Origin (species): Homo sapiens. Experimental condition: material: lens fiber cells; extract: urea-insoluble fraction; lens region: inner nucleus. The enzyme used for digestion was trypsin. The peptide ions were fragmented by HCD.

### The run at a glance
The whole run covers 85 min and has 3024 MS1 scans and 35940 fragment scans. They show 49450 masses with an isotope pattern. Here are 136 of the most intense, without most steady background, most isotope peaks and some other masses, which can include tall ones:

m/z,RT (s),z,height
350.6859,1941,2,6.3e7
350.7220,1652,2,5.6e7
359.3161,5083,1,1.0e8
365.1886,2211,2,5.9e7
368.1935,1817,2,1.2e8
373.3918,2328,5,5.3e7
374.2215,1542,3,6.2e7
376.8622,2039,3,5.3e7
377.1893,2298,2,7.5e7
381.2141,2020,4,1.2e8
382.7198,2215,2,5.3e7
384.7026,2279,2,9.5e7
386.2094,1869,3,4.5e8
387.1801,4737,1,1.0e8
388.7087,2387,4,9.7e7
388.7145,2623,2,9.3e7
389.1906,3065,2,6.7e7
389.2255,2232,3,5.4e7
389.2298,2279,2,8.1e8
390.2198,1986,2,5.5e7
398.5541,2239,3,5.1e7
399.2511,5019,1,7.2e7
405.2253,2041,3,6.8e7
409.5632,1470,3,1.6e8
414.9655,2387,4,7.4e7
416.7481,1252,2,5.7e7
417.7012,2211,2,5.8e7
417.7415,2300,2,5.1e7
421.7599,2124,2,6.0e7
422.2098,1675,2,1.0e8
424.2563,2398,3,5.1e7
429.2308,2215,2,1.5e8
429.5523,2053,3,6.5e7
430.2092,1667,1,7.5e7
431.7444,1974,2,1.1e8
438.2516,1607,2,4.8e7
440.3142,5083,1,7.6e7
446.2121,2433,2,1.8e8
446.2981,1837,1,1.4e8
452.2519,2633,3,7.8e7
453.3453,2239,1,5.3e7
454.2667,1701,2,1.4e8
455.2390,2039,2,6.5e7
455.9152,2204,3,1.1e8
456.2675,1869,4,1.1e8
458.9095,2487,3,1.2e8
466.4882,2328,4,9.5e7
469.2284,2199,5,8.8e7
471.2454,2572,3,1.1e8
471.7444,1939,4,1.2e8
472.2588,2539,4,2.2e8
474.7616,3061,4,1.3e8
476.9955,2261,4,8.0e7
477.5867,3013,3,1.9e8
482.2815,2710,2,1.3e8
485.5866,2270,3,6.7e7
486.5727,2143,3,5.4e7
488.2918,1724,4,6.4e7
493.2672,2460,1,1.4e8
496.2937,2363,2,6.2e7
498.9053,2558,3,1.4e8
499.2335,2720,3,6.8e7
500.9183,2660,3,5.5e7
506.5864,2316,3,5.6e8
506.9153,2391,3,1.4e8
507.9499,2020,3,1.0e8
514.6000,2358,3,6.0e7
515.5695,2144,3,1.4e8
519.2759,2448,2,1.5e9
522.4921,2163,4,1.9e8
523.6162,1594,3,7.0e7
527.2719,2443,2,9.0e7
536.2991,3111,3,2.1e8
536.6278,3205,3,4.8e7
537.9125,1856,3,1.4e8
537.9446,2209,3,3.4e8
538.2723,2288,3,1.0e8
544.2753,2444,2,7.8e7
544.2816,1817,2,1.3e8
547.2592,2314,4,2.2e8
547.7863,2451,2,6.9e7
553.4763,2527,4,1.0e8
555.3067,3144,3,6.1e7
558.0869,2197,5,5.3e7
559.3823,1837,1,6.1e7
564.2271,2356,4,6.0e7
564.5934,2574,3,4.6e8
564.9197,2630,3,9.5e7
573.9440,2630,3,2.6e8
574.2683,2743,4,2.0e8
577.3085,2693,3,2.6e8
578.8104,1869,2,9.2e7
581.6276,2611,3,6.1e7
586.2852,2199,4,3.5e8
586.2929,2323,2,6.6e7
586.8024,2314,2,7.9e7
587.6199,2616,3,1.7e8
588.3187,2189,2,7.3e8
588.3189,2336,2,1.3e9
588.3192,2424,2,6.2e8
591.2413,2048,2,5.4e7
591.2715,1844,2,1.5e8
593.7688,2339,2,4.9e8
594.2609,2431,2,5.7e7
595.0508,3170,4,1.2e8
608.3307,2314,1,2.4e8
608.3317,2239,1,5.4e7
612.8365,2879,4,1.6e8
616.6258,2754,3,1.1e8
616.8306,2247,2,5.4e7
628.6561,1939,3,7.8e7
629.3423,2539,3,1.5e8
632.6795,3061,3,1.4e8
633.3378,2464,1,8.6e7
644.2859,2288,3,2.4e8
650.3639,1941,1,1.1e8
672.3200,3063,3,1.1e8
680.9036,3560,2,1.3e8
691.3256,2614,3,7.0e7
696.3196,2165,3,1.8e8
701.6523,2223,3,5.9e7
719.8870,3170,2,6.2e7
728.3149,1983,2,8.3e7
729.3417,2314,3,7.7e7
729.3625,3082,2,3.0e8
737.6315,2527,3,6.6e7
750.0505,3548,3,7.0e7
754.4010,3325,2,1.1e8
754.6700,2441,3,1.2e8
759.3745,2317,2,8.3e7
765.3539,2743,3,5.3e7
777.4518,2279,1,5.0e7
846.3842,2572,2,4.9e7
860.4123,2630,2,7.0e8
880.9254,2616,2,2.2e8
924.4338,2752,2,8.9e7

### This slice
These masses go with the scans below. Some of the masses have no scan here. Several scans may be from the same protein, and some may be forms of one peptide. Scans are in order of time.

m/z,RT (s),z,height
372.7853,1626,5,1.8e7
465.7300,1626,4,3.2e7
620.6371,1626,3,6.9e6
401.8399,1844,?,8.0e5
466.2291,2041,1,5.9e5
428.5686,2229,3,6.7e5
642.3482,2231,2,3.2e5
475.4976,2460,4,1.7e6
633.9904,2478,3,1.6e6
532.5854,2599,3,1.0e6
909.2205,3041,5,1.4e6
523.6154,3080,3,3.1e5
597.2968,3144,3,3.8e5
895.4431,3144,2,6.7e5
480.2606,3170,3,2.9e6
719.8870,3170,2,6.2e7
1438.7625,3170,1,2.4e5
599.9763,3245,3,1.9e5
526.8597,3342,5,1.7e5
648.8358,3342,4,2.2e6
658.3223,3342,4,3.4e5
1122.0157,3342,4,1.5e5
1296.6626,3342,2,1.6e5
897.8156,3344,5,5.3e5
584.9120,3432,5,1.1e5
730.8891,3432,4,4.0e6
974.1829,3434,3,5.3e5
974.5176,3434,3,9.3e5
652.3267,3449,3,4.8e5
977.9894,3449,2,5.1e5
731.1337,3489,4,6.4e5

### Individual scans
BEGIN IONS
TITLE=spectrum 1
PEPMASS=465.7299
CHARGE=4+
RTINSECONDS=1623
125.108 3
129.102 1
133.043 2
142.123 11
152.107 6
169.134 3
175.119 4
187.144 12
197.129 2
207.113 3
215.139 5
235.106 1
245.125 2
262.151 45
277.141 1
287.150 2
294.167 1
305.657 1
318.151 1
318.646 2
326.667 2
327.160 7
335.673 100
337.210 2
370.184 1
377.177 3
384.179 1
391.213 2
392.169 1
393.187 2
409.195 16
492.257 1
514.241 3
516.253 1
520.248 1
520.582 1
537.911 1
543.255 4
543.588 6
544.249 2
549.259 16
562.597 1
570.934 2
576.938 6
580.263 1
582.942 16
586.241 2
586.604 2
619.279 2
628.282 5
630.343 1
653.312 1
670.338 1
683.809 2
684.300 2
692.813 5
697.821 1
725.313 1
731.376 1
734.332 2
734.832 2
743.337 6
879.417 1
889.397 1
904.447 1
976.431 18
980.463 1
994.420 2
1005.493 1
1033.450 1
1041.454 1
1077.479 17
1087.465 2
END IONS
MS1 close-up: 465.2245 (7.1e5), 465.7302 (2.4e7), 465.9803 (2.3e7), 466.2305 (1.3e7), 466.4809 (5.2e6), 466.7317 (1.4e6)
Fragment ions: y1 +R = 175.119 | y2 +S = 262.151 | y3 +D = 377.177 | y5 +HR = 670.338 | y5 2+ = 335.673 | y6 2+ +N(+0.98) = 393.187 | y9 +AC(+57.02)A = 1087.465 | y11 2+ +PA = 628.282 | y13 3+ +FR = 520.248 | y14 3+ +S = 549.259 | y15 3+ +T = 582.942 | b2 +LT = 215.139 | b15 3+ = 562.597 | y2-NH3 = 245.125 | y4-NH3 = 516.253 | y5-NH3 = 653.312 | y5-H2O 2+ = 326.667 | y5-NH3 2+ = 327.160 | y6-H2O 2+ = 384.179 | y11-H2O 2+ = 619.279 | y12-NH3 2+ = 697.821 | b2-H2O = 197.129 | b5-H2O 2+ = 294.167 | a2 = 187.144 | internal SF-CO = 207.113 | internal SF = 235.106 | internal N(+0.98)HR = 409.195 | internal TSFR = 492.257 | imm(C(cam)) = 133.043 | y13 3+ M+1 = 520.582
Call: LTSFRPAAC(+57.02)AN(+0.98)HRDSR
Reliability: 99%
Source protein: Beta-crystallin A4 (CRYBA4, P53673)

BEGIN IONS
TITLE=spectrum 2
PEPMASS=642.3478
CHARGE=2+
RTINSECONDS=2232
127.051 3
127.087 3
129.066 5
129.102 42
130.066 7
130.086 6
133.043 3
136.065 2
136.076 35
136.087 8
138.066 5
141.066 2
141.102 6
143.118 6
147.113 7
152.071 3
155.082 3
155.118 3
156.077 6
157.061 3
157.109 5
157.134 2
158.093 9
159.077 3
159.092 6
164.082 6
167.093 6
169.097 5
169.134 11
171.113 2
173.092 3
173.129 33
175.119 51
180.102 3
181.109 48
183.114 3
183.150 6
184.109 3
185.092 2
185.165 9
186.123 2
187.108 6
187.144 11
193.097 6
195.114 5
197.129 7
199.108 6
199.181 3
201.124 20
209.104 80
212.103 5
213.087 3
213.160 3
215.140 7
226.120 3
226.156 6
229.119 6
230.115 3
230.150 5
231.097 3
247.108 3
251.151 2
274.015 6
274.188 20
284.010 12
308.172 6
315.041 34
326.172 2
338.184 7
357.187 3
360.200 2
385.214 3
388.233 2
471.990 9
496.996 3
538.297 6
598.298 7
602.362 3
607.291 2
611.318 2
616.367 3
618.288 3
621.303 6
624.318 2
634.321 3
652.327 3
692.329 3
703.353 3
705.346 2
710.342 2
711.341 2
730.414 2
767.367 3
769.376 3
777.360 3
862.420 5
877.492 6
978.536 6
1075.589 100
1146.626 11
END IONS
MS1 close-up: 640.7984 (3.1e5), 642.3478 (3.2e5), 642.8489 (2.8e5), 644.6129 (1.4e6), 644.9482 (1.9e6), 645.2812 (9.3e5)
Fragment ions: y1 +R = 175.119 | y5 = 602.362 | y6 +Q = 730.414 | y7 +F = 877.492 | y8 +T = 978.536 | y9 +P = 1075.589 | y9 2+ = 538.297 | y10 +A = 1146.626 | b2 +HA = 209.104 | y1-H2O = 157.109 | y1-NH3 = 158.093 | a2 = 181.109
Call: HAPTFQVQSIR
Reliability: 99%
Source protein: Beta-crystallin A4 (CRYBA4, P53673)

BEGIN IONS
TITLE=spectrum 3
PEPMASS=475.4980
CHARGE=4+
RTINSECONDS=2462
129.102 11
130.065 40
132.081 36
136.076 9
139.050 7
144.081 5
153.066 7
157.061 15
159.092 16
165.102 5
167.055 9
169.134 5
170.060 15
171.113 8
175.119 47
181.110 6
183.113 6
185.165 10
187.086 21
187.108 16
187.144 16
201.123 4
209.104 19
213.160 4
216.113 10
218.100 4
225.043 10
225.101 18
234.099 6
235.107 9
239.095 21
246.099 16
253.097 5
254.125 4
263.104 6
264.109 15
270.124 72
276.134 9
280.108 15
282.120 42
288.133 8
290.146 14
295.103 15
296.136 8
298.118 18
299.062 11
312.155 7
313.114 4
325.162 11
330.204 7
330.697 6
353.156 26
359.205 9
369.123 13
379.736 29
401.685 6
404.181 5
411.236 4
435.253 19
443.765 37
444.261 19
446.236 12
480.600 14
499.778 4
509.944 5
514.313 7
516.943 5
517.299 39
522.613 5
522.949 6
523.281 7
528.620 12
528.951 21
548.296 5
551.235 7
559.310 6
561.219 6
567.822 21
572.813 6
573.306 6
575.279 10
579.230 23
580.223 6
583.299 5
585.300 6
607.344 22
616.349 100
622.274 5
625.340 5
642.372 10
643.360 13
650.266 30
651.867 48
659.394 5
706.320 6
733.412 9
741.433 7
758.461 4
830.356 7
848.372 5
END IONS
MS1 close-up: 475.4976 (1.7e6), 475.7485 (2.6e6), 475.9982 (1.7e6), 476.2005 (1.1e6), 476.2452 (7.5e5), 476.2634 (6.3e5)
Fragment ions: y1 +R = 175.119 | y5 = 659.394 | y5 2+ = 330.204 | y6 +V = 758.461 | y6 2+ = 379.736 | y7 2+ +Q = 443.765 | y8 2+ +F = 517.299 | y9 2+ +T = 567.822 | y10 2+ +P = 616.349 | y10 3+ = 411.236 | y11 2+ +A = 651.867 | y12 3+ +H = 480.600 | y14 3+ +GS = 528.620 | y4-NH3 = 514.313 | y5-NH3 = 642.372 | y6-NH3 = 741.433 | y7-NH3 2+ = 435.253 | y9-NH3 2+ = 559.310 | y10-H2O 2+ = 607.344 | y11-NH3 2+ = 643.360 | b2-H2O = 298.118 | b5-H2O = 579.230 | b6-H2O = 650.266 | b8-H2O = 848.372 | a2 = 288.133 | internal GSH-H2O = 264.109 | internal GSH = 282.120 | internal SHA = 296.136 | internal GSHA = 353.156 | internal PTFQV = 573.306 | imm(W) = 159.092 | y14 3+ M+1 = 528.951
Call: EWGSHAPTFQVQSIRR
Reliability: 99%
Source protein: Beta-crystallin A4 (CRYBA4, P53673)

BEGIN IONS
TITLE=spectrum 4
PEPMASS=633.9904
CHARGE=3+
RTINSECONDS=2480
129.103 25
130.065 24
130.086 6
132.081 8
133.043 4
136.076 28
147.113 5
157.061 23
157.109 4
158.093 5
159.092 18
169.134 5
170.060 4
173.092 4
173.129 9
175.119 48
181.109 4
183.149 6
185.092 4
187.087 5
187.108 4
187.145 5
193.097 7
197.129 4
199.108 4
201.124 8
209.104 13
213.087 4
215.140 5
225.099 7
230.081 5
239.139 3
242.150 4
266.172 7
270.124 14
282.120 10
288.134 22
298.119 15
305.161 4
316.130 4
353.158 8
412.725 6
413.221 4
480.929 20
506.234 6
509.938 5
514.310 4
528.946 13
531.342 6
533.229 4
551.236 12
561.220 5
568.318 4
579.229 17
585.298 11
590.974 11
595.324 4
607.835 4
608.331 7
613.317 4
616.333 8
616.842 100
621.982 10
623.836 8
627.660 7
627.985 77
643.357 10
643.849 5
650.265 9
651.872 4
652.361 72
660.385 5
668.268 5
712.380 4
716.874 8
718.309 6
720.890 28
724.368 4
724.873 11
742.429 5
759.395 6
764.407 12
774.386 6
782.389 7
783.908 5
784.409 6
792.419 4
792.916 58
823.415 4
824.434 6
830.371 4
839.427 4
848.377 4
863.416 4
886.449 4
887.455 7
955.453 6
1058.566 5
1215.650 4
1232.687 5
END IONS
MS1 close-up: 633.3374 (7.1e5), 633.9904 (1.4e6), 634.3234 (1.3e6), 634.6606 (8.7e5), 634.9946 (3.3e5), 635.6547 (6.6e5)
Against scan 3, the neutral mass is about 0.99 Da heavier. Recurring here: that scan's y1. Moved by the same mass, divided by the ion's charge: that scan's y5 to 660.385, y9 2+ to 568.318, y10 2+ to 616.842, y11 2+ to 652.361, y14 3+ to 528.946.
Fragment ions: y1 +R = 175.119 | y4 +SIR = 531.342 | y4 2+ = 266.172 | y5 +Q(+0.98) = 660.385 | y9 2+ = 568.318 | y10 +P = 1232.687 | y10 2+ = 616.842 | y11 2+ +A = 652.361 | y12 2+ +H = 720.890 | y13 2+ +S = 764.407 | y13 3+ = 509.938 | y14 2+ +G = 792.916 | y14 3+ = 528.946 | y15 3+ +W = 590.974 | b2 +EW = 316.130 | b15 2+ = 863.416 | y1-H2O = 157.109 | y1-NH3 = 158.093 | y4-NH3 = 514.310 | y5-NH3 = 643.357 | y6-NH3 = 742.429 | y10-NH3 = 1215.650 | y10-H2O 2+ = 607.835 | y10-NH3 2+ = 608.331 | y11-NH3 2+ = 643.849 | y12-NH3 2+ = 712.380 | y14-H2O 2+ = 783.908 | y14-NH3 2+ = 784.409 | b2-H2O = 298.119 | b5-H2O = 579.229 | b6-H2O = 650.265 | b8-H2O = 848.377 | a2 = 288.134 | parent-H2O 3+ = 627.985 | internal SI-CO = 173.129 | internal HA-CO = 181.109 | internal PT = 199.108 | internal SI = 201.124 | internal HA = 209.104 | internal SH = 225.099 | internal GSH = 282.120 | internal GSHA = 353.158 | imm(W) = 159.092
Call: EWGSHAPTFQVQ(+0.98)SIRR
Reliability: 98%
Source protein: Beta-crystallin A4 (CRYBA4, P53673)

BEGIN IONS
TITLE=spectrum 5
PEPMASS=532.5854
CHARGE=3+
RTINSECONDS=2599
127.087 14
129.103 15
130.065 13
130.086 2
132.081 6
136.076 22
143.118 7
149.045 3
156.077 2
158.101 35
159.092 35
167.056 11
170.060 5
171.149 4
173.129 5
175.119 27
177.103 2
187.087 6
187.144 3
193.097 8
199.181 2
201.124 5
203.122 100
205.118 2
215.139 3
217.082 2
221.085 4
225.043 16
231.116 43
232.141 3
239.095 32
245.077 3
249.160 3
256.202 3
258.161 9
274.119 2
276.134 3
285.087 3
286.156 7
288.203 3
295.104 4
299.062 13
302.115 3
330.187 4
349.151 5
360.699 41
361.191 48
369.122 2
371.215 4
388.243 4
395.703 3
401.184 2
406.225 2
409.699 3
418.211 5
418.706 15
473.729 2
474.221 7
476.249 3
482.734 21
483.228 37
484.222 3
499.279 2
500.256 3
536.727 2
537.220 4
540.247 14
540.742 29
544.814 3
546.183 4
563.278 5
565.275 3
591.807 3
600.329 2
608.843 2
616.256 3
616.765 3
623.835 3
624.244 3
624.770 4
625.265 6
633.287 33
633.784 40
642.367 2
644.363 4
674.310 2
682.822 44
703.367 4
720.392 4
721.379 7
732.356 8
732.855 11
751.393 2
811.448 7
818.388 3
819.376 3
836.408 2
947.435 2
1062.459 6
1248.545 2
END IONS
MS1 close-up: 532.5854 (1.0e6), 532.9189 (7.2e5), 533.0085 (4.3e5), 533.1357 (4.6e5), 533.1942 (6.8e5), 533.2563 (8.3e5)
Fragment ions: y1 +R = 175.119 | y3 +GR = 388.243 | y6 +GFQ = 720.392 | y6 2+ = 360.699 | y7 2+ +D = 418.211 | y8 2+ +E = 482.734 | y9 2+ +D = 540.247 | y10 2+ +W = 633.287 | y11 2+ +V = 682.822 | y12 2+ +V = 732.356 | b2 +MV = 231.116 | b3 +V = 330.187 | y3-NH3 = 371.215 | y4-NH3 = 499.279 | y6-NH3 = 703.367 | y7-NH3 = 818.388 | y7-NH3 2+ = 409.699 | y8-NH3 = 947.435 | y8-H2O 2+ = 473.729 | y8-NH3 2+ = 474.221 | y9-NH3 = 1062.459 | y10-NH3 = 1248.545 | y10-NH3 2+ = 624.770 | y11-NH3 2+ = 674.310 | a2 = 203.122 | internal DE-CO = 217.082 | internal DE = 245.077 | internal VW-CO = 258.161 | internal WD-CO = 274.119 | internal FQ = 276.134 | internal VW = 286.156 | internal WD = 302.115 | internal VWD = 401.184 | internal WDED = 546.183 | imm(W) = 159.092 | y10 2+ M+1 = 633.784 | y12 2+ M+1 = 732.855
Call: MVVWDEDGFQGRR as its M+1 isotope
Reliability: 80%
Other candidates: MVVWDEDGFQ(+0.98)GRR (confidence 10%)
Source protein: Beta-crystallin A4 (CRYBA4, P53673)

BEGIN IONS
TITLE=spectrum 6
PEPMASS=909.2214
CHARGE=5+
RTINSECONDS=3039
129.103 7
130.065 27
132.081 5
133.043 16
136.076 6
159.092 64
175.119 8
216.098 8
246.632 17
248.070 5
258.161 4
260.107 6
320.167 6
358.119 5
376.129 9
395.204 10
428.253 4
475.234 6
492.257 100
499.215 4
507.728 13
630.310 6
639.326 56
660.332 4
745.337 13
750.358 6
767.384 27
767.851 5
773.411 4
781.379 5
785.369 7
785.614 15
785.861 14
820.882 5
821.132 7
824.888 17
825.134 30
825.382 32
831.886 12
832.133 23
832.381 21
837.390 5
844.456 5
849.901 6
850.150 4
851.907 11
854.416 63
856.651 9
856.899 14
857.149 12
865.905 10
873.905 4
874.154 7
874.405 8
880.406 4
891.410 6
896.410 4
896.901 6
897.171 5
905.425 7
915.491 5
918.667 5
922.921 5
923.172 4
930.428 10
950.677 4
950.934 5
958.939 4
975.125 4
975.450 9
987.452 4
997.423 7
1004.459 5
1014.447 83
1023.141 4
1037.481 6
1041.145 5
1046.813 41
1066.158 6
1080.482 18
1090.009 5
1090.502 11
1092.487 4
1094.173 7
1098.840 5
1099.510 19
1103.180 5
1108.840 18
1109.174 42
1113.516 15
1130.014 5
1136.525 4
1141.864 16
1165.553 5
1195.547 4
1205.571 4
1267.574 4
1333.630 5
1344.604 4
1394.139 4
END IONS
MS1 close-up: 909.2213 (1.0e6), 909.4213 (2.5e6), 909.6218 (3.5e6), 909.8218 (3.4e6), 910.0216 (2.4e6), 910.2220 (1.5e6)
Fragment ions: y1 +R = 175.119 | y3 +GY = 395.204 | y4 +P = 492.257 | y4 2+ = 246.632 | y5 +F = 639.326 | y5 2+ = 320.167 | y6 +Q = 767.384 | y7 +S = 854.416 | y8 +C(+57.02) = 1014.447 | y8 2+ = 507.728 | y9 +V = 1113.516 | y19 2+ = 1090.009 | b4 = 428.253 | b6 +SD = 630.310 | b7 +D = 745.337 | b10 +YPS = 1092.487 | b11 +L = 1205.571 | b12 +Q = 1333.630 | b15 2+ +AM(+57.02)G = 825.382 | y4-NH3 = 475.234 | y6-NH3 = 750.358 | y7-NH3 = 837.390 | y8-NH3 = 997.423 | y8-NH3 2+ = 499.215 | y21-NH3 2+ = 1195.547 | b9-H2O = 987.452 | internal SQ = 216.098 | internal C(+57.02)S = 248.070 | internal AM(+57.02) = 260.107 | internal C(+57.02)SQ-H2O = 358.119 | internal C(+57.02)SQ = 376.129 | imm(C(cam)) = 133.043 | imm(Y) = 136.076 | imm(W) = 159.092 | y19 2+ M+1 = 1090.502
Call: KGELSDDYPSLQAM(+57.02)GWEGNEVGSFHVHSGAWVC(+57.02)SQFPGYR
Reliability: 20%
Other candidates: KGELSDDYPSLQAMGWEGNEVGSFHVH(+57.02)SGAWVC(+57.02)SQFPGYR (confidence 5%); KGELSDDYPSLQAMGWEGNEVGSFH(+57.02)VHSGAWVC(+57.02)SQFPGYR (confidence 5%)
Source protein: Beta-crystallin A4 (CRYBA4, P53673), if the peptide is right

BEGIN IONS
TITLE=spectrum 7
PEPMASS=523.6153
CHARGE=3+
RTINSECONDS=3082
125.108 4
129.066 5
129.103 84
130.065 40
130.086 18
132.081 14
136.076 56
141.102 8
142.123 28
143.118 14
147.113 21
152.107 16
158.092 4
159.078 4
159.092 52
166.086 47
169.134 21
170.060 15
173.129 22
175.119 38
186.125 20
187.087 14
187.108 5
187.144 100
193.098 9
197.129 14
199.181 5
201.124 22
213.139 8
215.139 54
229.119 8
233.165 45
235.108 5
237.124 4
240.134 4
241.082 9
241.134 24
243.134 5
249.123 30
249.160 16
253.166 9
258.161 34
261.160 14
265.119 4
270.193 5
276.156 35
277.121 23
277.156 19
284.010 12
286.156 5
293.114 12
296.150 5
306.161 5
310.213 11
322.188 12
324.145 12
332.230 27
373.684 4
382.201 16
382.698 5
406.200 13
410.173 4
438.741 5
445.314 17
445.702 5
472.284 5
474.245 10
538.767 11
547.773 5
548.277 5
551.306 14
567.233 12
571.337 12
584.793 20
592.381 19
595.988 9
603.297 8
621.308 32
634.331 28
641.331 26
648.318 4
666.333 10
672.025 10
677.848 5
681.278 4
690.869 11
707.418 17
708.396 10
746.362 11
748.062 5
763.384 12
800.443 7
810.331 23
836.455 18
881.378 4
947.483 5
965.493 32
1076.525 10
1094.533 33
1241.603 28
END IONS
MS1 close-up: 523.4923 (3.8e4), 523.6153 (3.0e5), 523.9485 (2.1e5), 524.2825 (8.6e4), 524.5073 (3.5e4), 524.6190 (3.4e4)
Fragment ions: y1 +K = 147.113 | y3 +GK = 332.230 | y4 +L = 445.314 | y5 +F = 592.381 | y7 +EN(+0.98) = 836.455 | y8 +Q(+0.98) = 965.493 | y9 +E = 1094.533 | y9 2+ = 547.773 | y10 +F = 1241.603 | y10 2+ = 621.308 | y11 2+ +I = 677.848 | b2 +LT = 215.139 | y1-H2O = 129.103 | y1-NH3 = 130.086 | y8-H2O = 947.483 | y8-H2O 2+ = 474.245 | y9-H2O = 1076.525 | y9-H2O 2+ = 538.767 | b2-H2O = 197.129 | b3-H2O = 310.213 | a2 = 187.144 | y9 2+ M+1 = 548.277
Call: LTIFEQ(+0.98)EN(+0.98)FLGKK
Reliability: 99%
Source protein: Beta-crystallin A4 (CRYBA4, P53673)

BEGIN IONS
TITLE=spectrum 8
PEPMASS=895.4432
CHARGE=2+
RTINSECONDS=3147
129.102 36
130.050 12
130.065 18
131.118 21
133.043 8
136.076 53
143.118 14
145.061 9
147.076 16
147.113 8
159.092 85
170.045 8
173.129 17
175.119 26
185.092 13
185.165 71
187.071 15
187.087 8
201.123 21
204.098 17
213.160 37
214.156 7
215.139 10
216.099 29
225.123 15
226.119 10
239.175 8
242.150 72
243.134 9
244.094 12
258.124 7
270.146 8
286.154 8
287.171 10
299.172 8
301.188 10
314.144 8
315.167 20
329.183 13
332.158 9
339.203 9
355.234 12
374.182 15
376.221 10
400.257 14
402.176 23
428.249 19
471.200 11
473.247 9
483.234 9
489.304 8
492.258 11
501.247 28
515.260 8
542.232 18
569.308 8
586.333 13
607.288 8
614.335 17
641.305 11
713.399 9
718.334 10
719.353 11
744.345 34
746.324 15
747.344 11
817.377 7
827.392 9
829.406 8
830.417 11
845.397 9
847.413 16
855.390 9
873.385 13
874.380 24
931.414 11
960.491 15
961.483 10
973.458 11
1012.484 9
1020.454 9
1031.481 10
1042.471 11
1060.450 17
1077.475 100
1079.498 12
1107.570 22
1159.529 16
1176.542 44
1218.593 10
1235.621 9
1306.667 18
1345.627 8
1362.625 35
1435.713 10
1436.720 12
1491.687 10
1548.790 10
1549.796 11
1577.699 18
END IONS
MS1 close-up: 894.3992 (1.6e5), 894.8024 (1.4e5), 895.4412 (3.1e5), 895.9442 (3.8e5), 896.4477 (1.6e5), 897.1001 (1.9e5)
Fragment ions: y1 +Q = 147.076 | y2 +G = 204.098 | y3 +Q = 332.158 | y6 +AGF = 607.288 | y7 +H = 744.345 | y8 +E = 873.385 | y9 +F = 1020.454 | y10 +G = 1077.475 | y11 +V = 1176.542 | y12 +W = 1362.625 | y15 +SGA = 1577.699 | b2 +VL = 213.160 | b5 +SGA = 428.249 | b6 +W = 614.335 | b7 +V = 713.399 | y1-NH3 = 130.050 | y2-NH3 = 187.071 | y3-H2O = 314.144 | y10-NH3 = 1060.450 | y11-NH3 = 1159.529 | b4-H2O = 339.203 | a2 = 185.165 | a5 = 400.257 | a6 = 586.333 | internal SGA = 216.099 | internal LSGA = 329.183 | internal SGAW = 402.176 | internal GFEH = 471.200 | imm(W) = 159.092
Call: VLSGAWVGFEHAGFQGQ
Reliability: 99%
Source protein: Beta-crystallin A4 (CRYBA4, P53673)

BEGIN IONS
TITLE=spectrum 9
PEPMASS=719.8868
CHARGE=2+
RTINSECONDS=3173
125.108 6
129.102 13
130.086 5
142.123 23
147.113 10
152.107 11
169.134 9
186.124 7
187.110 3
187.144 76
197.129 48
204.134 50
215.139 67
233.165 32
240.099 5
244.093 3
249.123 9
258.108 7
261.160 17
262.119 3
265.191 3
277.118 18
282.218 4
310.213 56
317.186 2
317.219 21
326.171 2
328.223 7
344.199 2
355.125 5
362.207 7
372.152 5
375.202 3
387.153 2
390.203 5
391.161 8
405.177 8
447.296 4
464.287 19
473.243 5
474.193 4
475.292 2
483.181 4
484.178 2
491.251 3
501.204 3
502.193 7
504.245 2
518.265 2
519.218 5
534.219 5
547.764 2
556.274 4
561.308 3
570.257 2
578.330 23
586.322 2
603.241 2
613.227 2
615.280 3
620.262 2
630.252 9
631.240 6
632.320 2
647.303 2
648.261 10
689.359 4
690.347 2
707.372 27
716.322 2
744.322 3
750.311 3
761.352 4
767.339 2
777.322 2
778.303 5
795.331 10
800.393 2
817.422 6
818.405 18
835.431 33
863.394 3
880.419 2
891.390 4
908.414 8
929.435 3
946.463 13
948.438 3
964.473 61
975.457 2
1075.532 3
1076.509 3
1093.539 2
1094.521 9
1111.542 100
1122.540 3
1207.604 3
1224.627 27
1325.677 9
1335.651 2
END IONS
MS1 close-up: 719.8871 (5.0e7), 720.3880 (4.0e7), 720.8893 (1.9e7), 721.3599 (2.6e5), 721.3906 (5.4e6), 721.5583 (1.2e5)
Compared with scan 7, this peptide measures about 130.07 Da lighter. Recurring here: that scan's b2 and y1. Moved by the same mass, divided by the ion's charge: scan 7's y8 to 835.431 (y7 here), y9 to 964.473 (y8 here), y10 to 1111.542 (y9 here), y10 2+ to 556.274 (y9 2+ here).
Fragment ions: y1 +K = 147.113 | y2 +G = 204.134 | y3 +L = 317.219 | y4 +F = 464.287 | y5 +N = 578.330 | y6 +E = 707.372 | y7 +Q = 835.431 | y8 +E = 964.473 | y9 +F = 1111.542 | y9 2+ = 556.274 | y10 +I = 1224.627 | y11 +T = 1325.677 | b2 +LT = 215.139 | b3 +I = 328.223 | b4 +F = 475.292 | b9 = 1122.540 | y1-H2O = 129.102 | y1-NH3 = 130.086 | y2-H2O = 186.124 | y2-NH3 = 187.110 | y5-NH3 = 561.308 | y6-H2O = 689.359 | y6-NH3 = 690.347 | y7-H2O = 817.422 | y7-NH3 = 818.405 | y8-H2O = 946.463 | y9-H2O = 1093.539 | y9-NH3 = 1094.521 | y9-NH3 2+ = 547.764 | y10-NH3 = 1207.604 | b2-H2O = 197.129 | b3-H2O = 310.213 | b5-H2O = 586.322 | a2 = 187.144 | a4 = 447.296 | internal IF-CO = 233.165 | internal EQ-H2O = 240.099 | internal EN = 244.093 | internal FE-CO = 249.123 | internal EQ = 258.108 | internal IF = 261.160 | internal NF = 262.119 | internal FE = 277.118 | internal TIF-H2O = 344.199 | internal TIF = 362.207 | internal QEN = 372.152 | internal NFL = 375.202 | internal EQE = 387.153 | internal IFE = 390.203 | internal ENF = 391.161 | internal FEQ = 405.177 | internal TIFE = 491.251 | internal ENFL = 504.245 | internal IFEQ = 518.265 | internal QENF = 519.218 | internal FEQE = 534.219
Call: LTIFEQENFLGK
Reliability: 99%
Source protein: Beta-crystallin A4 (CRYBA4, P53673)

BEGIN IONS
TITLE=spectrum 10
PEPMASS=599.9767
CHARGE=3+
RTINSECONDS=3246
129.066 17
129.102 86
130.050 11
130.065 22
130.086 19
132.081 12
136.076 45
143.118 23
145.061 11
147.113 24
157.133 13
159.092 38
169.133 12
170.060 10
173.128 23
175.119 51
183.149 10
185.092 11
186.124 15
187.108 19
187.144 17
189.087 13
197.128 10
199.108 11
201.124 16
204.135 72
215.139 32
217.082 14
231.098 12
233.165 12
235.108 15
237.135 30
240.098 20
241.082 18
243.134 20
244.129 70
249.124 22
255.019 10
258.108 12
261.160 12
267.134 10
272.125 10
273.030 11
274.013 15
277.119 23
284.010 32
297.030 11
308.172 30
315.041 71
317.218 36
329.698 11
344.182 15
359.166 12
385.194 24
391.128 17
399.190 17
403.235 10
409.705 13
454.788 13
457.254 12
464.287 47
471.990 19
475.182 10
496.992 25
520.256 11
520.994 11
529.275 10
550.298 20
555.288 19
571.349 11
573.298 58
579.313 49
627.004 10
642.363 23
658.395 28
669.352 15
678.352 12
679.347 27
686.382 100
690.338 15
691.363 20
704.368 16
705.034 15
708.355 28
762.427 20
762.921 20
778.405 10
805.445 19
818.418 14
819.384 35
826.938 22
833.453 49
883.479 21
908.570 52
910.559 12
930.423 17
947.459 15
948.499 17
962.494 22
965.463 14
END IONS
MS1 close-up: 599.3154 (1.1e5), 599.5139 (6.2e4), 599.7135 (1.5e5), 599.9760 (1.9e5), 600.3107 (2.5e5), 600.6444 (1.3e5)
Compared with scan 9, the neutral mass is about 359.15 Da heavier. The peaks in common include that scan's y1, y2, y3 and y4.
Fragment ions: y1 +K = 147.113 | y2 +G = 204.135 | y3 +L = 317.218 | y4 +F = 464.287 | y5 +N(+0.98) = 579.313 | y6 +E = 708.355 | y8 +EQ = 965.463 | b3 +DSR = 359.166 | b5 +LT = 573.298 | b6 +I = 686.382 | b7 +F = 833.453 | b8 +E = 962.494 | y1-H2O = 129.102 | y1-NH3 = 130.086 | y2-H2O = 186.124 | y2-NH3 = 187.108 | y7-NH3 = 819.384 | y7-H2O 2+ = 409.705 | b5-H2O = 555.288 | b6-NH3 = 669.352
Call: DSRLTIFEQEN(+0.98)FLGK
Reliability: 99%
Source protein: Beta-crystallin A4 (CRYBA4, P53673)

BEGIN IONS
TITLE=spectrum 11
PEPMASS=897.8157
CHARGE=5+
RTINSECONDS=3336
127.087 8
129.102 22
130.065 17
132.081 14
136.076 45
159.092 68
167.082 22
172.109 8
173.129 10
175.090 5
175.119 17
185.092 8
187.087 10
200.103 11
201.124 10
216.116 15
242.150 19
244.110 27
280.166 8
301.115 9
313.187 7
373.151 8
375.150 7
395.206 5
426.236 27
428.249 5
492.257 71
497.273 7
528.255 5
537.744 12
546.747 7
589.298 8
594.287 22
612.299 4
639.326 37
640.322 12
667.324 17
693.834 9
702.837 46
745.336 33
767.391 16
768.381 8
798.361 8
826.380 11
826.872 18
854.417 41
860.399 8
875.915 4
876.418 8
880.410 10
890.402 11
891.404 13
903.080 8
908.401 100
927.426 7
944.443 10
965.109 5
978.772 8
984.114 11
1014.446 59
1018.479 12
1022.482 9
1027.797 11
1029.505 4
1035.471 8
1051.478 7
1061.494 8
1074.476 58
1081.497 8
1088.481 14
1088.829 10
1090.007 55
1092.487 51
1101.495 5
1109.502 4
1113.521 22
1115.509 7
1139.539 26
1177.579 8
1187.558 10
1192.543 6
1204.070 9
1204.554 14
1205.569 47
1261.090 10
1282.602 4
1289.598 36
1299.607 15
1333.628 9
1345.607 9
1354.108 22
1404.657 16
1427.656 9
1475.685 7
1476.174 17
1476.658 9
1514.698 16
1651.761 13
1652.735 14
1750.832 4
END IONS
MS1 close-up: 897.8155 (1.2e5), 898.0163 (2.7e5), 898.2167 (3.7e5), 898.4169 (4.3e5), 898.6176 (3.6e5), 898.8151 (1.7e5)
Fragment ions: y1 +R = 175.119 | y3 +GY = 395.206 | y4 +P = 492.257 | y5 +F = 639.326 | y6 +Q = 767.391 | y7 +S = 854.417 | y8 +C(+57.02) = 1014.446 | y9 +V = 1113.521 | y10 +W = 1299.607 | y12 +GA = 1427.656 | y13 +S = 1514.698 | y14 +H = 1651.761 | y14 2+ = 826.380 | y15 +V = 1750.832 | y15 2+ = 875.915 | y16 2+ +H = 944.443 | y18 2+ +SF = 1061.494 | y19 2+ +G = 1090.007 | y20 2+ +V = 1139.539 | y21 2+ +E = 1204.070 | y22 2+ +N = 1261.090 | y23 2+ +G = 1289.598 | y24 2+ +E = 1354.108 | y24 3+ = 903.080 | y25 3+ +W = 965.109 | y26 2+ +G = 1475.685 | y26 3+ = 984.114 | y27 3+ +M = 1027.797 | y28 3+ +A = 1051.478 | b4 = 428.249 | b7 +SDD = 745.336 | b8 +Y = 908.401 | b10 +PS = 1092.487 | b10 2+ = 546.747 | b11 +L = 1205.569 | b12 +Q = 1333.628 | b12 2+ = 667.324 | b13 +A = 1404.657 | b13 2+ = 702.837 | y19-NH3 2+ = 1081.497 | y24-NH3 2+ = 1345.607 | b5-H2O = 497.273 | b6-H2O = 612.299 | b8-H2O = 890.402 | b10-H2O = 1074.476 | b10-H2O 2+ = 537.744 | b11-H2O = 1187.558 | b11-H2O 2+ = 594.287 | b13-H2O 2+ = 693.834 | a8 = 880.410 | a11 = 1177.579 | internal PS-H2O = 167.082 | internal QA-CO = 172.109 | internal LS-CO = 173.129 | internal PS = 185.092 | internal QA = 200.103 | internal LS = 201.124 | internal GW-CO = 216.116 | internal LQ = 242.150 | internal GW = 244.110 | internal EGN = 301.115 | internal LQA = 313.187 | internal GWE = 373.151 | internal MGW = 375.150 | internal PSLQ = 426.236 | imm(Y) = 136.076 | imm(W) = 159.092 | y15 2+ M+1 = 876.418 | y26 2+ M+1 = 1476.174
Call: KGELSDDYPSLQAMGWEGNEVGSFHVHSGAWVC(+57.02)SQFPGYR
Reliability: 99%
Source protein: Beta-crystallin A4 (CRYBA4, P53673)

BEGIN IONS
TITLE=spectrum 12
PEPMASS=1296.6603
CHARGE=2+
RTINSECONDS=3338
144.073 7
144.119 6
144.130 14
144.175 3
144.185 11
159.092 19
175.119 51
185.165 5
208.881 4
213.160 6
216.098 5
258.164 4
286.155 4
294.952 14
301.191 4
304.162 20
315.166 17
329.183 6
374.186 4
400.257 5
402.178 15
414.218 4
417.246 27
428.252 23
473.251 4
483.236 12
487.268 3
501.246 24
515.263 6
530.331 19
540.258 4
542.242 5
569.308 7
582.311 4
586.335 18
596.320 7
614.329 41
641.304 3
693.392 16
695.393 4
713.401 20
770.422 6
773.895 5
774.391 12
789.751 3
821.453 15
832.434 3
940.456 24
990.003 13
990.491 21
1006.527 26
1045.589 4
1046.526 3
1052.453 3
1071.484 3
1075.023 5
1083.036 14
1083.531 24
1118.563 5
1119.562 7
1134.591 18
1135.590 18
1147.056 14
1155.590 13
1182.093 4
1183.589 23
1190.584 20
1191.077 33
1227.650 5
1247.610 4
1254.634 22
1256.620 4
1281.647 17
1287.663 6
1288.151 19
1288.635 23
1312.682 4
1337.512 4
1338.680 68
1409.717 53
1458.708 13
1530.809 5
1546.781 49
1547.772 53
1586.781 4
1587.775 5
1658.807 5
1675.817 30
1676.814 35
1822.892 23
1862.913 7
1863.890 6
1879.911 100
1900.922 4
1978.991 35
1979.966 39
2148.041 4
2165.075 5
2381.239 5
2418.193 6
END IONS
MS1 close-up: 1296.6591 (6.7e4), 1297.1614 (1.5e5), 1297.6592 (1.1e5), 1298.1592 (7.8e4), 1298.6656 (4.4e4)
Relative to scan 8, this peptide measures about 802.43 Da heavier. Shared peaks include scan 8's b2, b5, b6 and b7. Shifted by that mass: scan 8's y2 to 1006.527 (y8 here), y3 to 1134.591 (y9 here), y6 to 1409.717 (y12 here), y7 to 1546.781 (y13 here), y8 to 1675.817 (y14 here).
Fragment ions: y1 +R = 175.119 | y2 +E = 304.162 | y3 +L = 417.246 | y4 +I = 530.331 | y5 +Y = 693.392 | y6 +Q = 821.453 | y8 +GQ = 1006.527 | y9 +Q = 1134.591 | y10 +F = 1281.647 | y11 +G = 1338.680 | y12 +A = 1409.717 | y13 +H = 1546.781 | y13 2+ = 773.895 | y14 +E = 1675.817 | y15 +F = 1822.892 | y16 +G = 1879.911 | y16 2+ = 940.456 | y17 +V = 1978.991 | y17 2+ = 990.003 | y18 +W = 2165.075 | y18 2+ = 1083.036 | y19 2+ +A = 1118.563 | y20 2+ +G = 1147.056 | y21 2+ +S = 1190.584 | b2 +VL = 213.160 | b5 +SGA = 428.252 | b6 +W = 614.329 | b7 +V = 713.401 | b8 +G = 770.422 | b10 +FE = 1046.526 | b11 +H = 1183.589 | b12 +A = 1254.634 | b14 +GF = 1458.708 | b15 +Q = 1586.781 | b22 = 2418.193 | y2-H2O = 286.155 | y14-NH3 = 1658.807 | y16-NH3 = 1862.913 | y18-NH3 = 2148.041 | b6-H2O = 596.320 | b7-H2O = 695.393 | a2 = 185.165 | a5 = 400.257 | a6 = 586.335 | a11 = 1155.590 | parent-H2O 2+ = 1287.663 | parent-NH3 2+ = 1288.151 | internal SGA = 216.098 | internal LSGA = 329.183 | internal SGAW = 402.178 | imm(W) = 159.092 | y18 2+ M+1 = 1083.531 | y9 M+1 = 1135.590 | y21 2+ M+1 = 1191.077 | y13 M+1 = 1547.772 | b15 M+1 = 1587.775 | y14 M+1 = 1676.814
Call: VLSGAWVGFEHAGFQGQQYILER
Reliability: 99%
Source protein: Beta-crystallin A4 (CRYBA4, P53673)

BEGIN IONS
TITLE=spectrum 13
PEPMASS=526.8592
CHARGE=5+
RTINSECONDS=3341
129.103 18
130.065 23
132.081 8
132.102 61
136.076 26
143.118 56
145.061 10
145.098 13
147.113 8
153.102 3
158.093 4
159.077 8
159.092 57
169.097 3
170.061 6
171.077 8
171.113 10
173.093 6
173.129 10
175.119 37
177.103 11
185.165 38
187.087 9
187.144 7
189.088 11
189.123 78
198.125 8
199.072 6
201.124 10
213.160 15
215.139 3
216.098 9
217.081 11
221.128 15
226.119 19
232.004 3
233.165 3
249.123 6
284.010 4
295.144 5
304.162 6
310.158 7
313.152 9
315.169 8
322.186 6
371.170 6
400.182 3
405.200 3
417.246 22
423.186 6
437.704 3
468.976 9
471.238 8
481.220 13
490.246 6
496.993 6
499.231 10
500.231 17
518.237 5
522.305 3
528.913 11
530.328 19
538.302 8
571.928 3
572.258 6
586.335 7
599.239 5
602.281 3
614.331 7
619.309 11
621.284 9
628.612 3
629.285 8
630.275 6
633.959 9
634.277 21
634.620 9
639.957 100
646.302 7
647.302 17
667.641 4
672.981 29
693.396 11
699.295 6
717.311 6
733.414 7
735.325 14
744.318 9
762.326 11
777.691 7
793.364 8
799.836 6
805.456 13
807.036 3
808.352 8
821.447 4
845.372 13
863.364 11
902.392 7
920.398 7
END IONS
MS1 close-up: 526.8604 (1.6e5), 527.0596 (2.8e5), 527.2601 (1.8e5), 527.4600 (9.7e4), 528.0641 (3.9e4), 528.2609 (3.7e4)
Relative to scan 12, the neutral mass is about 37.95 Da heavier. Recurring here: scan 12's b2, b6, y1, y2, y3, y4, y5 and y6.
Fragment ions: y1 +R = 175.119 | y2 +E = 304.162 | y3 +L = 417.246 | y4 +I = 530.328 | y5 +Y = 693.396 | y6 +Q = 821.447 | y14 3+ = 571.928 | y16 3+ +GF = 639.957 | y17 3+ +V = 672.981 | y20 3+ +GAW = 777.691 | b2 +VL = 213.160 | b6 = 614.331 | y1-NH3 = 158.093 | a2 = 185.165 | a6 = 586.335 | internal SGA = 216.098 | internal WVGF = 490.246 | imm(Y) = 136.076 | imm(W) = 159.092 | y14 3+ M+1 = 572.258
Call: VLSGAWVGFEHAGFQGQQYILER + a potassium ion in place of a proton (+37.956 Da) (site open)
Reliability: 90%
Source protein: Beta-crystallin A4 (CRYBA4, P53673)

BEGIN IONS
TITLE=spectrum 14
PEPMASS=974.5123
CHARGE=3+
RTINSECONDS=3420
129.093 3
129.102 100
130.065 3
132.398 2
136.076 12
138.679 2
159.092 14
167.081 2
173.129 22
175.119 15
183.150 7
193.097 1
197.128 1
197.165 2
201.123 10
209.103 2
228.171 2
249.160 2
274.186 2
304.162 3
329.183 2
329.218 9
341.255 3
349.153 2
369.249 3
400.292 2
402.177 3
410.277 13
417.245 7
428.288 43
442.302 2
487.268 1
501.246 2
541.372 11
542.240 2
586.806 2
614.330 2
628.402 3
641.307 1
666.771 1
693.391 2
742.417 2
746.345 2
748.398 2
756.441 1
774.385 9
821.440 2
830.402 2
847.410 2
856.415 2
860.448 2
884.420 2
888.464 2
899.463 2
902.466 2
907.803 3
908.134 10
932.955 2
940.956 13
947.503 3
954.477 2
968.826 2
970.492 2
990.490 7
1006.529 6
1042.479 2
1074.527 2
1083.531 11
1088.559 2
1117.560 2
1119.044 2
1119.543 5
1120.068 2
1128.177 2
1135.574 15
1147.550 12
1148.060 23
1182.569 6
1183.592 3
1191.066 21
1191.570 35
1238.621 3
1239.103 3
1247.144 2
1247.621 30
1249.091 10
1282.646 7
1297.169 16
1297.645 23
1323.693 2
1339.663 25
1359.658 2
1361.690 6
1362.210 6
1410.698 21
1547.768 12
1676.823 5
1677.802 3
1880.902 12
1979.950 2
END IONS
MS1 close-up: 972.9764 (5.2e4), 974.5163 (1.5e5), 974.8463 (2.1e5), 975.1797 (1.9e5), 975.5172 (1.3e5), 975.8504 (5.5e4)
Against scan 12, the neutral mass is about 329.21 Da heavier. The peaks in common include scan 12's y1, y2, y3, y5, y6 and y8. Moved by the same mass, divided by the ion's charge: that scan's y18 2+ to 1247.621 (y22 2+ here).
Fragment ions: y1 +R = 175.119 | y2 +E = 304.162 | y3 +L = 417.245 | y5 +YI = 693.391 | y6 +Q = 821.440 | y8 +GQ = 1006.529 | y9 +Q(+0.98) = 1135.574 | y10 +F = 1282.646 | y11 +G = 1339.663 | y12 +A = 1410.698 | y13 +H = 1547.768 | y13 2+ = 774.385 | y14 +E = 1676.823 | y16 +GF = 1880.902 | y16 2+ = 940.956 | y17 +V = 1979.950 | y17 2+ = 990.490 | y18 2+ +W = 1083.531 | y19 2+ +A = 1119.044 | y20 2+ +G = 1147.550 | y21 2+ +S = 1191.066 | y22 2+ +L = 1247.621 | y23 2+ +V = 1297.169 | y24 3+ +K = 907.803 | b2 +SL = 201.123 | b3 +K = 329.218 | b4 +V = 428.288 | b5 +L = 541.372 | b6 +S = 628.402 | y9-H2O = 1117.560 | y14-NH3 2+ = 830.402 | y18-H2O 2+ = 1074.527 | y21-NH3 2+ = 1182.569 | y22-H2O 2+ = 1238.621 | y22-NH3 2+ = 1239.103 | b4-H2O = 410.277 | a2 = 173.129 | a4 = 400.292 | parent-NH3 3+ = 968.826 | internal HA = 209.103 | internal KV = 228.171 | internal LSGA = 329.183 | internal LKV = 341.255 | internal SGAW = 402.177 | imm(Y) = 136.076 | imm(W) = 159.092 | y19 2+ M+1 = 1119.543 | y20 2+ M+1 = 1148.060 | y21 2+ M+1 = 1191.570
Call: SLKVLSGAWVGFEHAGFQ(+0.98)GQQYILER
Reliability: 98%
Source protein: Beta-crystallin A4 (CRYBA4, P53673)

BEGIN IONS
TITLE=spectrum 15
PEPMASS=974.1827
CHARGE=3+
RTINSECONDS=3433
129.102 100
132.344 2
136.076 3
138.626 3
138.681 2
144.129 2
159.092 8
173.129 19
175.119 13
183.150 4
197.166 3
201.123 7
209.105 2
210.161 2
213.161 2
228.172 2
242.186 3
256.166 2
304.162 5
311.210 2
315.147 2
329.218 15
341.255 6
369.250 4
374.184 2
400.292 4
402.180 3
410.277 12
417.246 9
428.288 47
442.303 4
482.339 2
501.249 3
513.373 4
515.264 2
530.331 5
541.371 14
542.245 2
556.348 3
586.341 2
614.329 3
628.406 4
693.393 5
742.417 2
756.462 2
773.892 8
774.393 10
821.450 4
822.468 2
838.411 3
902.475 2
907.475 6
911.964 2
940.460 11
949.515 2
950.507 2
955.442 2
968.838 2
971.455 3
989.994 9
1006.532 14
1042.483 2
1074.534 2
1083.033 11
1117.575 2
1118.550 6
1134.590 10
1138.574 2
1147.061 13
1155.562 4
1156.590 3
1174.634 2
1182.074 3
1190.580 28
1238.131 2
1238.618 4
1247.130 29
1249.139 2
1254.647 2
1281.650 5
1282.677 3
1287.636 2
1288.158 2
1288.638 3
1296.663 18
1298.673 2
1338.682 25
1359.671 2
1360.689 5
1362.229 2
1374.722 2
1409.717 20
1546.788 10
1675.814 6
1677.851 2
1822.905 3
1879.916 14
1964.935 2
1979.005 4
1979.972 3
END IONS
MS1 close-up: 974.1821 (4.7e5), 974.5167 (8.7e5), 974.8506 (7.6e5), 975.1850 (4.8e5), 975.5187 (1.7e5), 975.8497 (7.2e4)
Compared with scan 14, the neutral mass is about 0.99 Da lighter. Recurring here: scan 14's b5, b6, y1, y2, y3, y5, y6 and y8. Moved by the same mass: that scan's y9 to 1134.590, y10 to 1281.650, y11 to 1338.682, y12 to 1409.717, y13 to 1546.788.
Fragment ions: y1 +R = 175.119 | y2 +E = 304.162 | y3 +L = 417.246 | y4 +I = 530.331 | y5 +Y = 693.393 | y6 +Q = 821.450 | y7 +Q = 949.515 | y8 +G = 1006.532 | y9 +Q = 1134.590 | y10 +F = 1281.650 | y11 +G = 1338.682 | y12 +A = 1409.717 | y13 +H = 1546.788 | y13 2+ = 773.892 | y14 +E = 1675.814 | y14 2+ = 838.411 | y15 +F = 1822.905 | y16 +G = 1879.916 | y16 2+ = 940.460 | y17 2+ +V = 989.994 | y18 2+ +W = 1083.033 | y19 2+ +A = 1118.550 | y20 2+ +G = 1147.061 | y21 2+ +S = 1190.580 | y22 2+ +L = 1247.130 | y23 2+ +V = 1296.663 | y24 2+ +K = 1360.689 | y24 3+ = 907.475 | b2 +SL = 201.123 | b3 +K = 329.218 | b4 +V = 428.288 | b5 +L = 541.371 | b6 +S = 628.406 | b8 +GA = 756.462 | y9-NH3 = 1117.575 | y21-NH3 2+ = 1182.074 | y22-NH3 2+ = 1238.618 | y23-H2O 2+ = 1287.636 | b3-H2O = 311.210 | b4-H2O = 410.277 | a2 = 173.129 | a4 = 400.292 | a5 = 513.373 | internal HA = 209.105 | internal VL = 213.161 | internal KV = 228.172 | internal LK = 242.186 | internal GAW = 315.147 | internal LKV = 341.255 | internal SGAW = 402.180 | imm(Y) = 136.076 | imm(W) = 159.092 | y13 2+ M+1 = 774.393
Call: SLKVLSGAWVGFEHAGFQGQQYILER
Reliability: 99%
Source protein: Beta-crystallin A4 (CRYBA4, P53673)

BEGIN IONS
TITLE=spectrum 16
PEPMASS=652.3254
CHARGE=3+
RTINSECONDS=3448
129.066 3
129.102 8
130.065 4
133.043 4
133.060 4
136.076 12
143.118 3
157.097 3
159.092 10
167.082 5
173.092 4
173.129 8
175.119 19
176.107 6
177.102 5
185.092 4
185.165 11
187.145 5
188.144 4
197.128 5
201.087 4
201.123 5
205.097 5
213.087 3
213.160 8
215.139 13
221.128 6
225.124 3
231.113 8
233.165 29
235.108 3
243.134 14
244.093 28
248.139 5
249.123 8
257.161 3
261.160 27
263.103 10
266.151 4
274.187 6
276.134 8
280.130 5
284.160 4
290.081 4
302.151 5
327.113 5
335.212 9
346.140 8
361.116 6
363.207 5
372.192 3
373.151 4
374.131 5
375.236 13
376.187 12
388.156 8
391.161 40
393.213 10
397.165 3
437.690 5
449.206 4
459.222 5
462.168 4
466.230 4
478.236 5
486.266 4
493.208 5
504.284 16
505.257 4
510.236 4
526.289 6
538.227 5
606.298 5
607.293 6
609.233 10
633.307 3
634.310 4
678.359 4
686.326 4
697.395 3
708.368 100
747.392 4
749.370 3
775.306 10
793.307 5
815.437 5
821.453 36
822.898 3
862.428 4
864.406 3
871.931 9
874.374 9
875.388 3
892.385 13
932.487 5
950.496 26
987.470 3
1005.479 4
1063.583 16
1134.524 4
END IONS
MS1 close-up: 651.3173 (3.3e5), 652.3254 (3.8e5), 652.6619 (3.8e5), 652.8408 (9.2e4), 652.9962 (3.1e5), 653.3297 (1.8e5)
Fragment ions: y1 +R = 175.119 | y2 +V = 274.187 | y3 +T = 375.236 | y4 +E = 504.284 | y6 +GF = 708.368 | y7 +L = 821.453 | y8 +E = 950.496 | y9 +L = 1063.583 | b2 +FT = 249.123 | b4 +AE = 449.206 | b5 +C(+57.02) = 609.233 | b7 +PS = 793.307 | b8 +V = 892.385 | b9 +L = 1005.479 | b10 +E = 1134.524 | y2-NH3 = 257.161 | y4-H2O = 486.266 | y5-NH3 = 634.310 | y8-H2O = 932.487 | b2-H2O = 231.113 | b3-H2O = 302.151 | b7-H2O = 775.306 | b8-H2O = 874.374 | b9-H2O = 987.470 | a2 = 221.128 | internal PSV-H2O = 266.151 | internal PSV = 284.160 | internal AEC(+57.02) = 361.116 | internal TAEC(+57.02) = 462.168 | internal PSVLE = 526.289 | imm(C(cam)) = 133.043
Call: FTAEC(+57.02)PSVLELGFETVR
Reliability: 99%
Source protein: Beta-crystallin A4 (CRYBA4, P53673)

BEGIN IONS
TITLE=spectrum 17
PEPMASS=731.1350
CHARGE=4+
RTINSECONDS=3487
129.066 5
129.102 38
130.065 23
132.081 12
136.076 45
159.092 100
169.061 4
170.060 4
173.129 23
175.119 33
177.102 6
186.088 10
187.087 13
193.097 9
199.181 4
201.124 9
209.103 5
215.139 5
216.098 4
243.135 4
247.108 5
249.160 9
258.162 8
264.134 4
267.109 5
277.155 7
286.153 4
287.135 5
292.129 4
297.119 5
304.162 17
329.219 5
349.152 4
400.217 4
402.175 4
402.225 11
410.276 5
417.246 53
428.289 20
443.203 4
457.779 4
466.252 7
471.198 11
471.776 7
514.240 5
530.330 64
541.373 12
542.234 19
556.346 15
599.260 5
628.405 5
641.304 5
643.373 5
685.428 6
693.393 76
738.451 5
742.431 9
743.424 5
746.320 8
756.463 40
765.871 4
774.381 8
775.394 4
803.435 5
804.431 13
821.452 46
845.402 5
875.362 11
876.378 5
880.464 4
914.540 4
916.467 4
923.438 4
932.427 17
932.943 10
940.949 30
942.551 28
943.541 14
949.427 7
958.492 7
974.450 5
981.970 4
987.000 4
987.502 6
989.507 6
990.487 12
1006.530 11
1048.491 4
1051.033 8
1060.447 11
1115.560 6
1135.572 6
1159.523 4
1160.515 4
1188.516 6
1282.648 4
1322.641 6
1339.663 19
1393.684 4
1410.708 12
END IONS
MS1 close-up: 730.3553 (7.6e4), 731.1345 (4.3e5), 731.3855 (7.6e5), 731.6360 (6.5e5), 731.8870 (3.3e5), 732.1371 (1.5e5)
Same neutral mass as scan 14, in a different charge state. Recurring here: that scan's y8, y9, y10, y11, y12, y13 2+, y16 2+ and y17 2+.
Fragment ions: y1 +R = 175.119 | y2 +E = 304.162 | y3 +L = 417.246 | y4 +I = 530.330 | y5 +Y = 693.393 | y6 +Q = 821.452 | y8 +GQ = 1006.530 | y9 +Q(+0.98) = 1135.572 | y10 +F = 1282.648 | y11 +G = 1339.663 | y12 +A = 1410.708 | y13 2+ +H = 774.381 | y16 2+ +GFE = 940.949 | y17 2+ +V = 990.487 | b2 +SL = 201.124 | b3 +K = 329.219 | b4 +V = 428.289 | b5 +L = 541.373 | b6 +S = 628.405 | b7 +G = 685.428 | b8 +A = 756.463 | b9 +W = 942.551 | b9 2+ = 471.776 | b18 2+ = 958.492 | b19 2+ +G = 987.000 | b20 2+ +Q = 1051.033 | b25 3+ = 916.467 | y2-H2O = 286.153 | y2-NH3 = 287.135 | y3-NH3 = 400.217 | y6-H2O = 803.435 | y6-NH3 = 804.431 | y6-H2O 2+ = 402.225 | y7-H2O 2+ = 466.252 | y8-NH3 = 989.507 | y11-NH3 = 1322.641 | y12-NH3 = 1393.684 | y13-NH3 2+ = 765.871 | y17-NH3 2+ = 981.970 | b4-H2O = 410.276 | b8-H2O = 738.451 | a2 = 173.129 | internal GA = 129.066 | internal GQ = 186.088 | internal HA = 209.103 | internal LE-CO = 215.139 | internal SGA = 216.098 | internal LE = 243.135 | internal YI-CO = 249.160 | internal QY-CO = 264.134 | internal EH = 267.109 | internal YI = 277.155 | internal QY = 292.129 | internal SGAW = 402.175 | internal GFEH = 471.198 | imm(Y) = 136.076 | imm(W) = 159.092 | b19 2+ M+1 = 987.502
Call: SLKVLSGAWVGFEHAGFQ(+0.98)GQQYILER
Reliability: 99%
Source protein: Beta-crystallin A4 (CRYBA4, P53673)

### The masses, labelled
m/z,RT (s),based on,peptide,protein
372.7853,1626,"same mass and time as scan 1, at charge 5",LTSFRPAAC(+57.02)AN(+0.98)HRDSR,CRYBA4
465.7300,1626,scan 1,LTSFRPAAC(+57.02)AN(+0.98)HRDSR,CRYBA4
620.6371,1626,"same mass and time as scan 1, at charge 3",LTSFRPAAC(+57.02)AN(+0.98)HRDSR,CRYBA4
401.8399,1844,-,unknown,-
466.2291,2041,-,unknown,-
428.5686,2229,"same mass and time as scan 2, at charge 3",HAPTFQVQSIR,CRYBA4
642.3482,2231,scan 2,HAPTFQVQSIR,CRYBA4
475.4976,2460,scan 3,EWGSHAPTFQVQSIRR,CRYBA4
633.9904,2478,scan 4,EWGSHAPTFQVQ(+0.98)SIRR,CRYBA4
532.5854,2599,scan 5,MVVWDEDGFQGRR as its M+1 isotope (uncertain),CRYBA4
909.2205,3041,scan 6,KGELSDDYPSLQAM(+57.02)GWEGNEVGSFHVHSGAWVC(+57.02)SQFPGYR (only a guess),"CRYBA4, if the peptide is right"
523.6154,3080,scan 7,LTIFEQ(+0.98)EN(+0.98)FLGKK,CRYBA4
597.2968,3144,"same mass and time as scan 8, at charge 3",VLSGAWVGFEHAGFQGQ,CRYBA4
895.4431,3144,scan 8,VLSGAWVGFEHAGFQGQ,CRYBA4
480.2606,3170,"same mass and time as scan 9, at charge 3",LTIFEQENFLGK,CRYBA4
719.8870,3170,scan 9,LTIFEQENFLGK,CRYBA4
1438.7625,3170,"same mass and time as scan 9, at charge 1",LTIFEQENFLGK,CRYBA4
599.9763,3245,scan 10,DSRLTIFEQEN(+0.98)FLGK,CRYBA4
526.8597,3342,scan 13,"VLSGAWVGFEHAGFQGQQYILER, carrying a potassium ion in place of a proton (+37.956 Da) at an undetermined site",CRYBA4
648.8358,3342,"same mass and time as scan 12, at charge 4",VLSGAWVGFEHAGFQGQQYILER,CRYBA4
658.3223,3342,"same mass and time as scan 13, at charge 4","VLSGAWVGFEHAGFQGQQYILER and a potassium ion in place of a proton (+37.956 Da), position not fixed by the fragments",CRYBA4
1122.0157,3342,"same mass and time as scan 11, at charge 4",KGELSDDYPSLQAMGWEGNEVGSFHVHSGAWVC(+57.02)SQFPGYR,CRYBA4
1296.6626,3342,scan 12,VLSGAWVGFEHAGFQGQQYILER,CRYBA4
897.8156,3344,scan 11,KGELSDDYPSLQAMGWEGNEVGSFHVHSGAWVC(+57.02)SQFPGYR,CRYBA4
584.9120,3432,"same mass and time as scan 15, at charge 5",SLKVLSGAWVGFEHAGFQGQQYILER,CRYBA4
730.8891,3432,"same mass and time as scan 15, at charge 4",SLKVLSGAWVGFEHAGFQGQQYILER,CRYBA4
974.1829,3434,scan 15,SLKVLSGAWVGFEHAGFQGQQYILER,CRYBA4
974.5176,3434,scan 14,SLKVLSGAWVGFEHAGFQ(+0.98)GQQYILER,CRYBA4
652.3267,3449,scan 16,FTAEC(+57.02)PSVLELGFETVR,CRYBA4
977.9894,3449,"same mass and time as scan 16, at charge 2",FTAEC(+57.02)PSVLELGFETVR,CRYBA4
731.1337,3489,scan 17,SLKVLSGAWVGFEHAGFQ(+0.98)GQQYILER,CRYBA4

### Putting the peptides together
- Scans 1, 2, 3, 4, 5, 7, 8, 9, 10, 11, 12, 13, 14, 15, 16 and 17: 12 peptides of Beta-crystallin A4 (CRYBA4, P53673). These scans cover residues 14-26, 29-71, 91-158 and 178-193 of its 196 residues. Scan 6 may belong here too.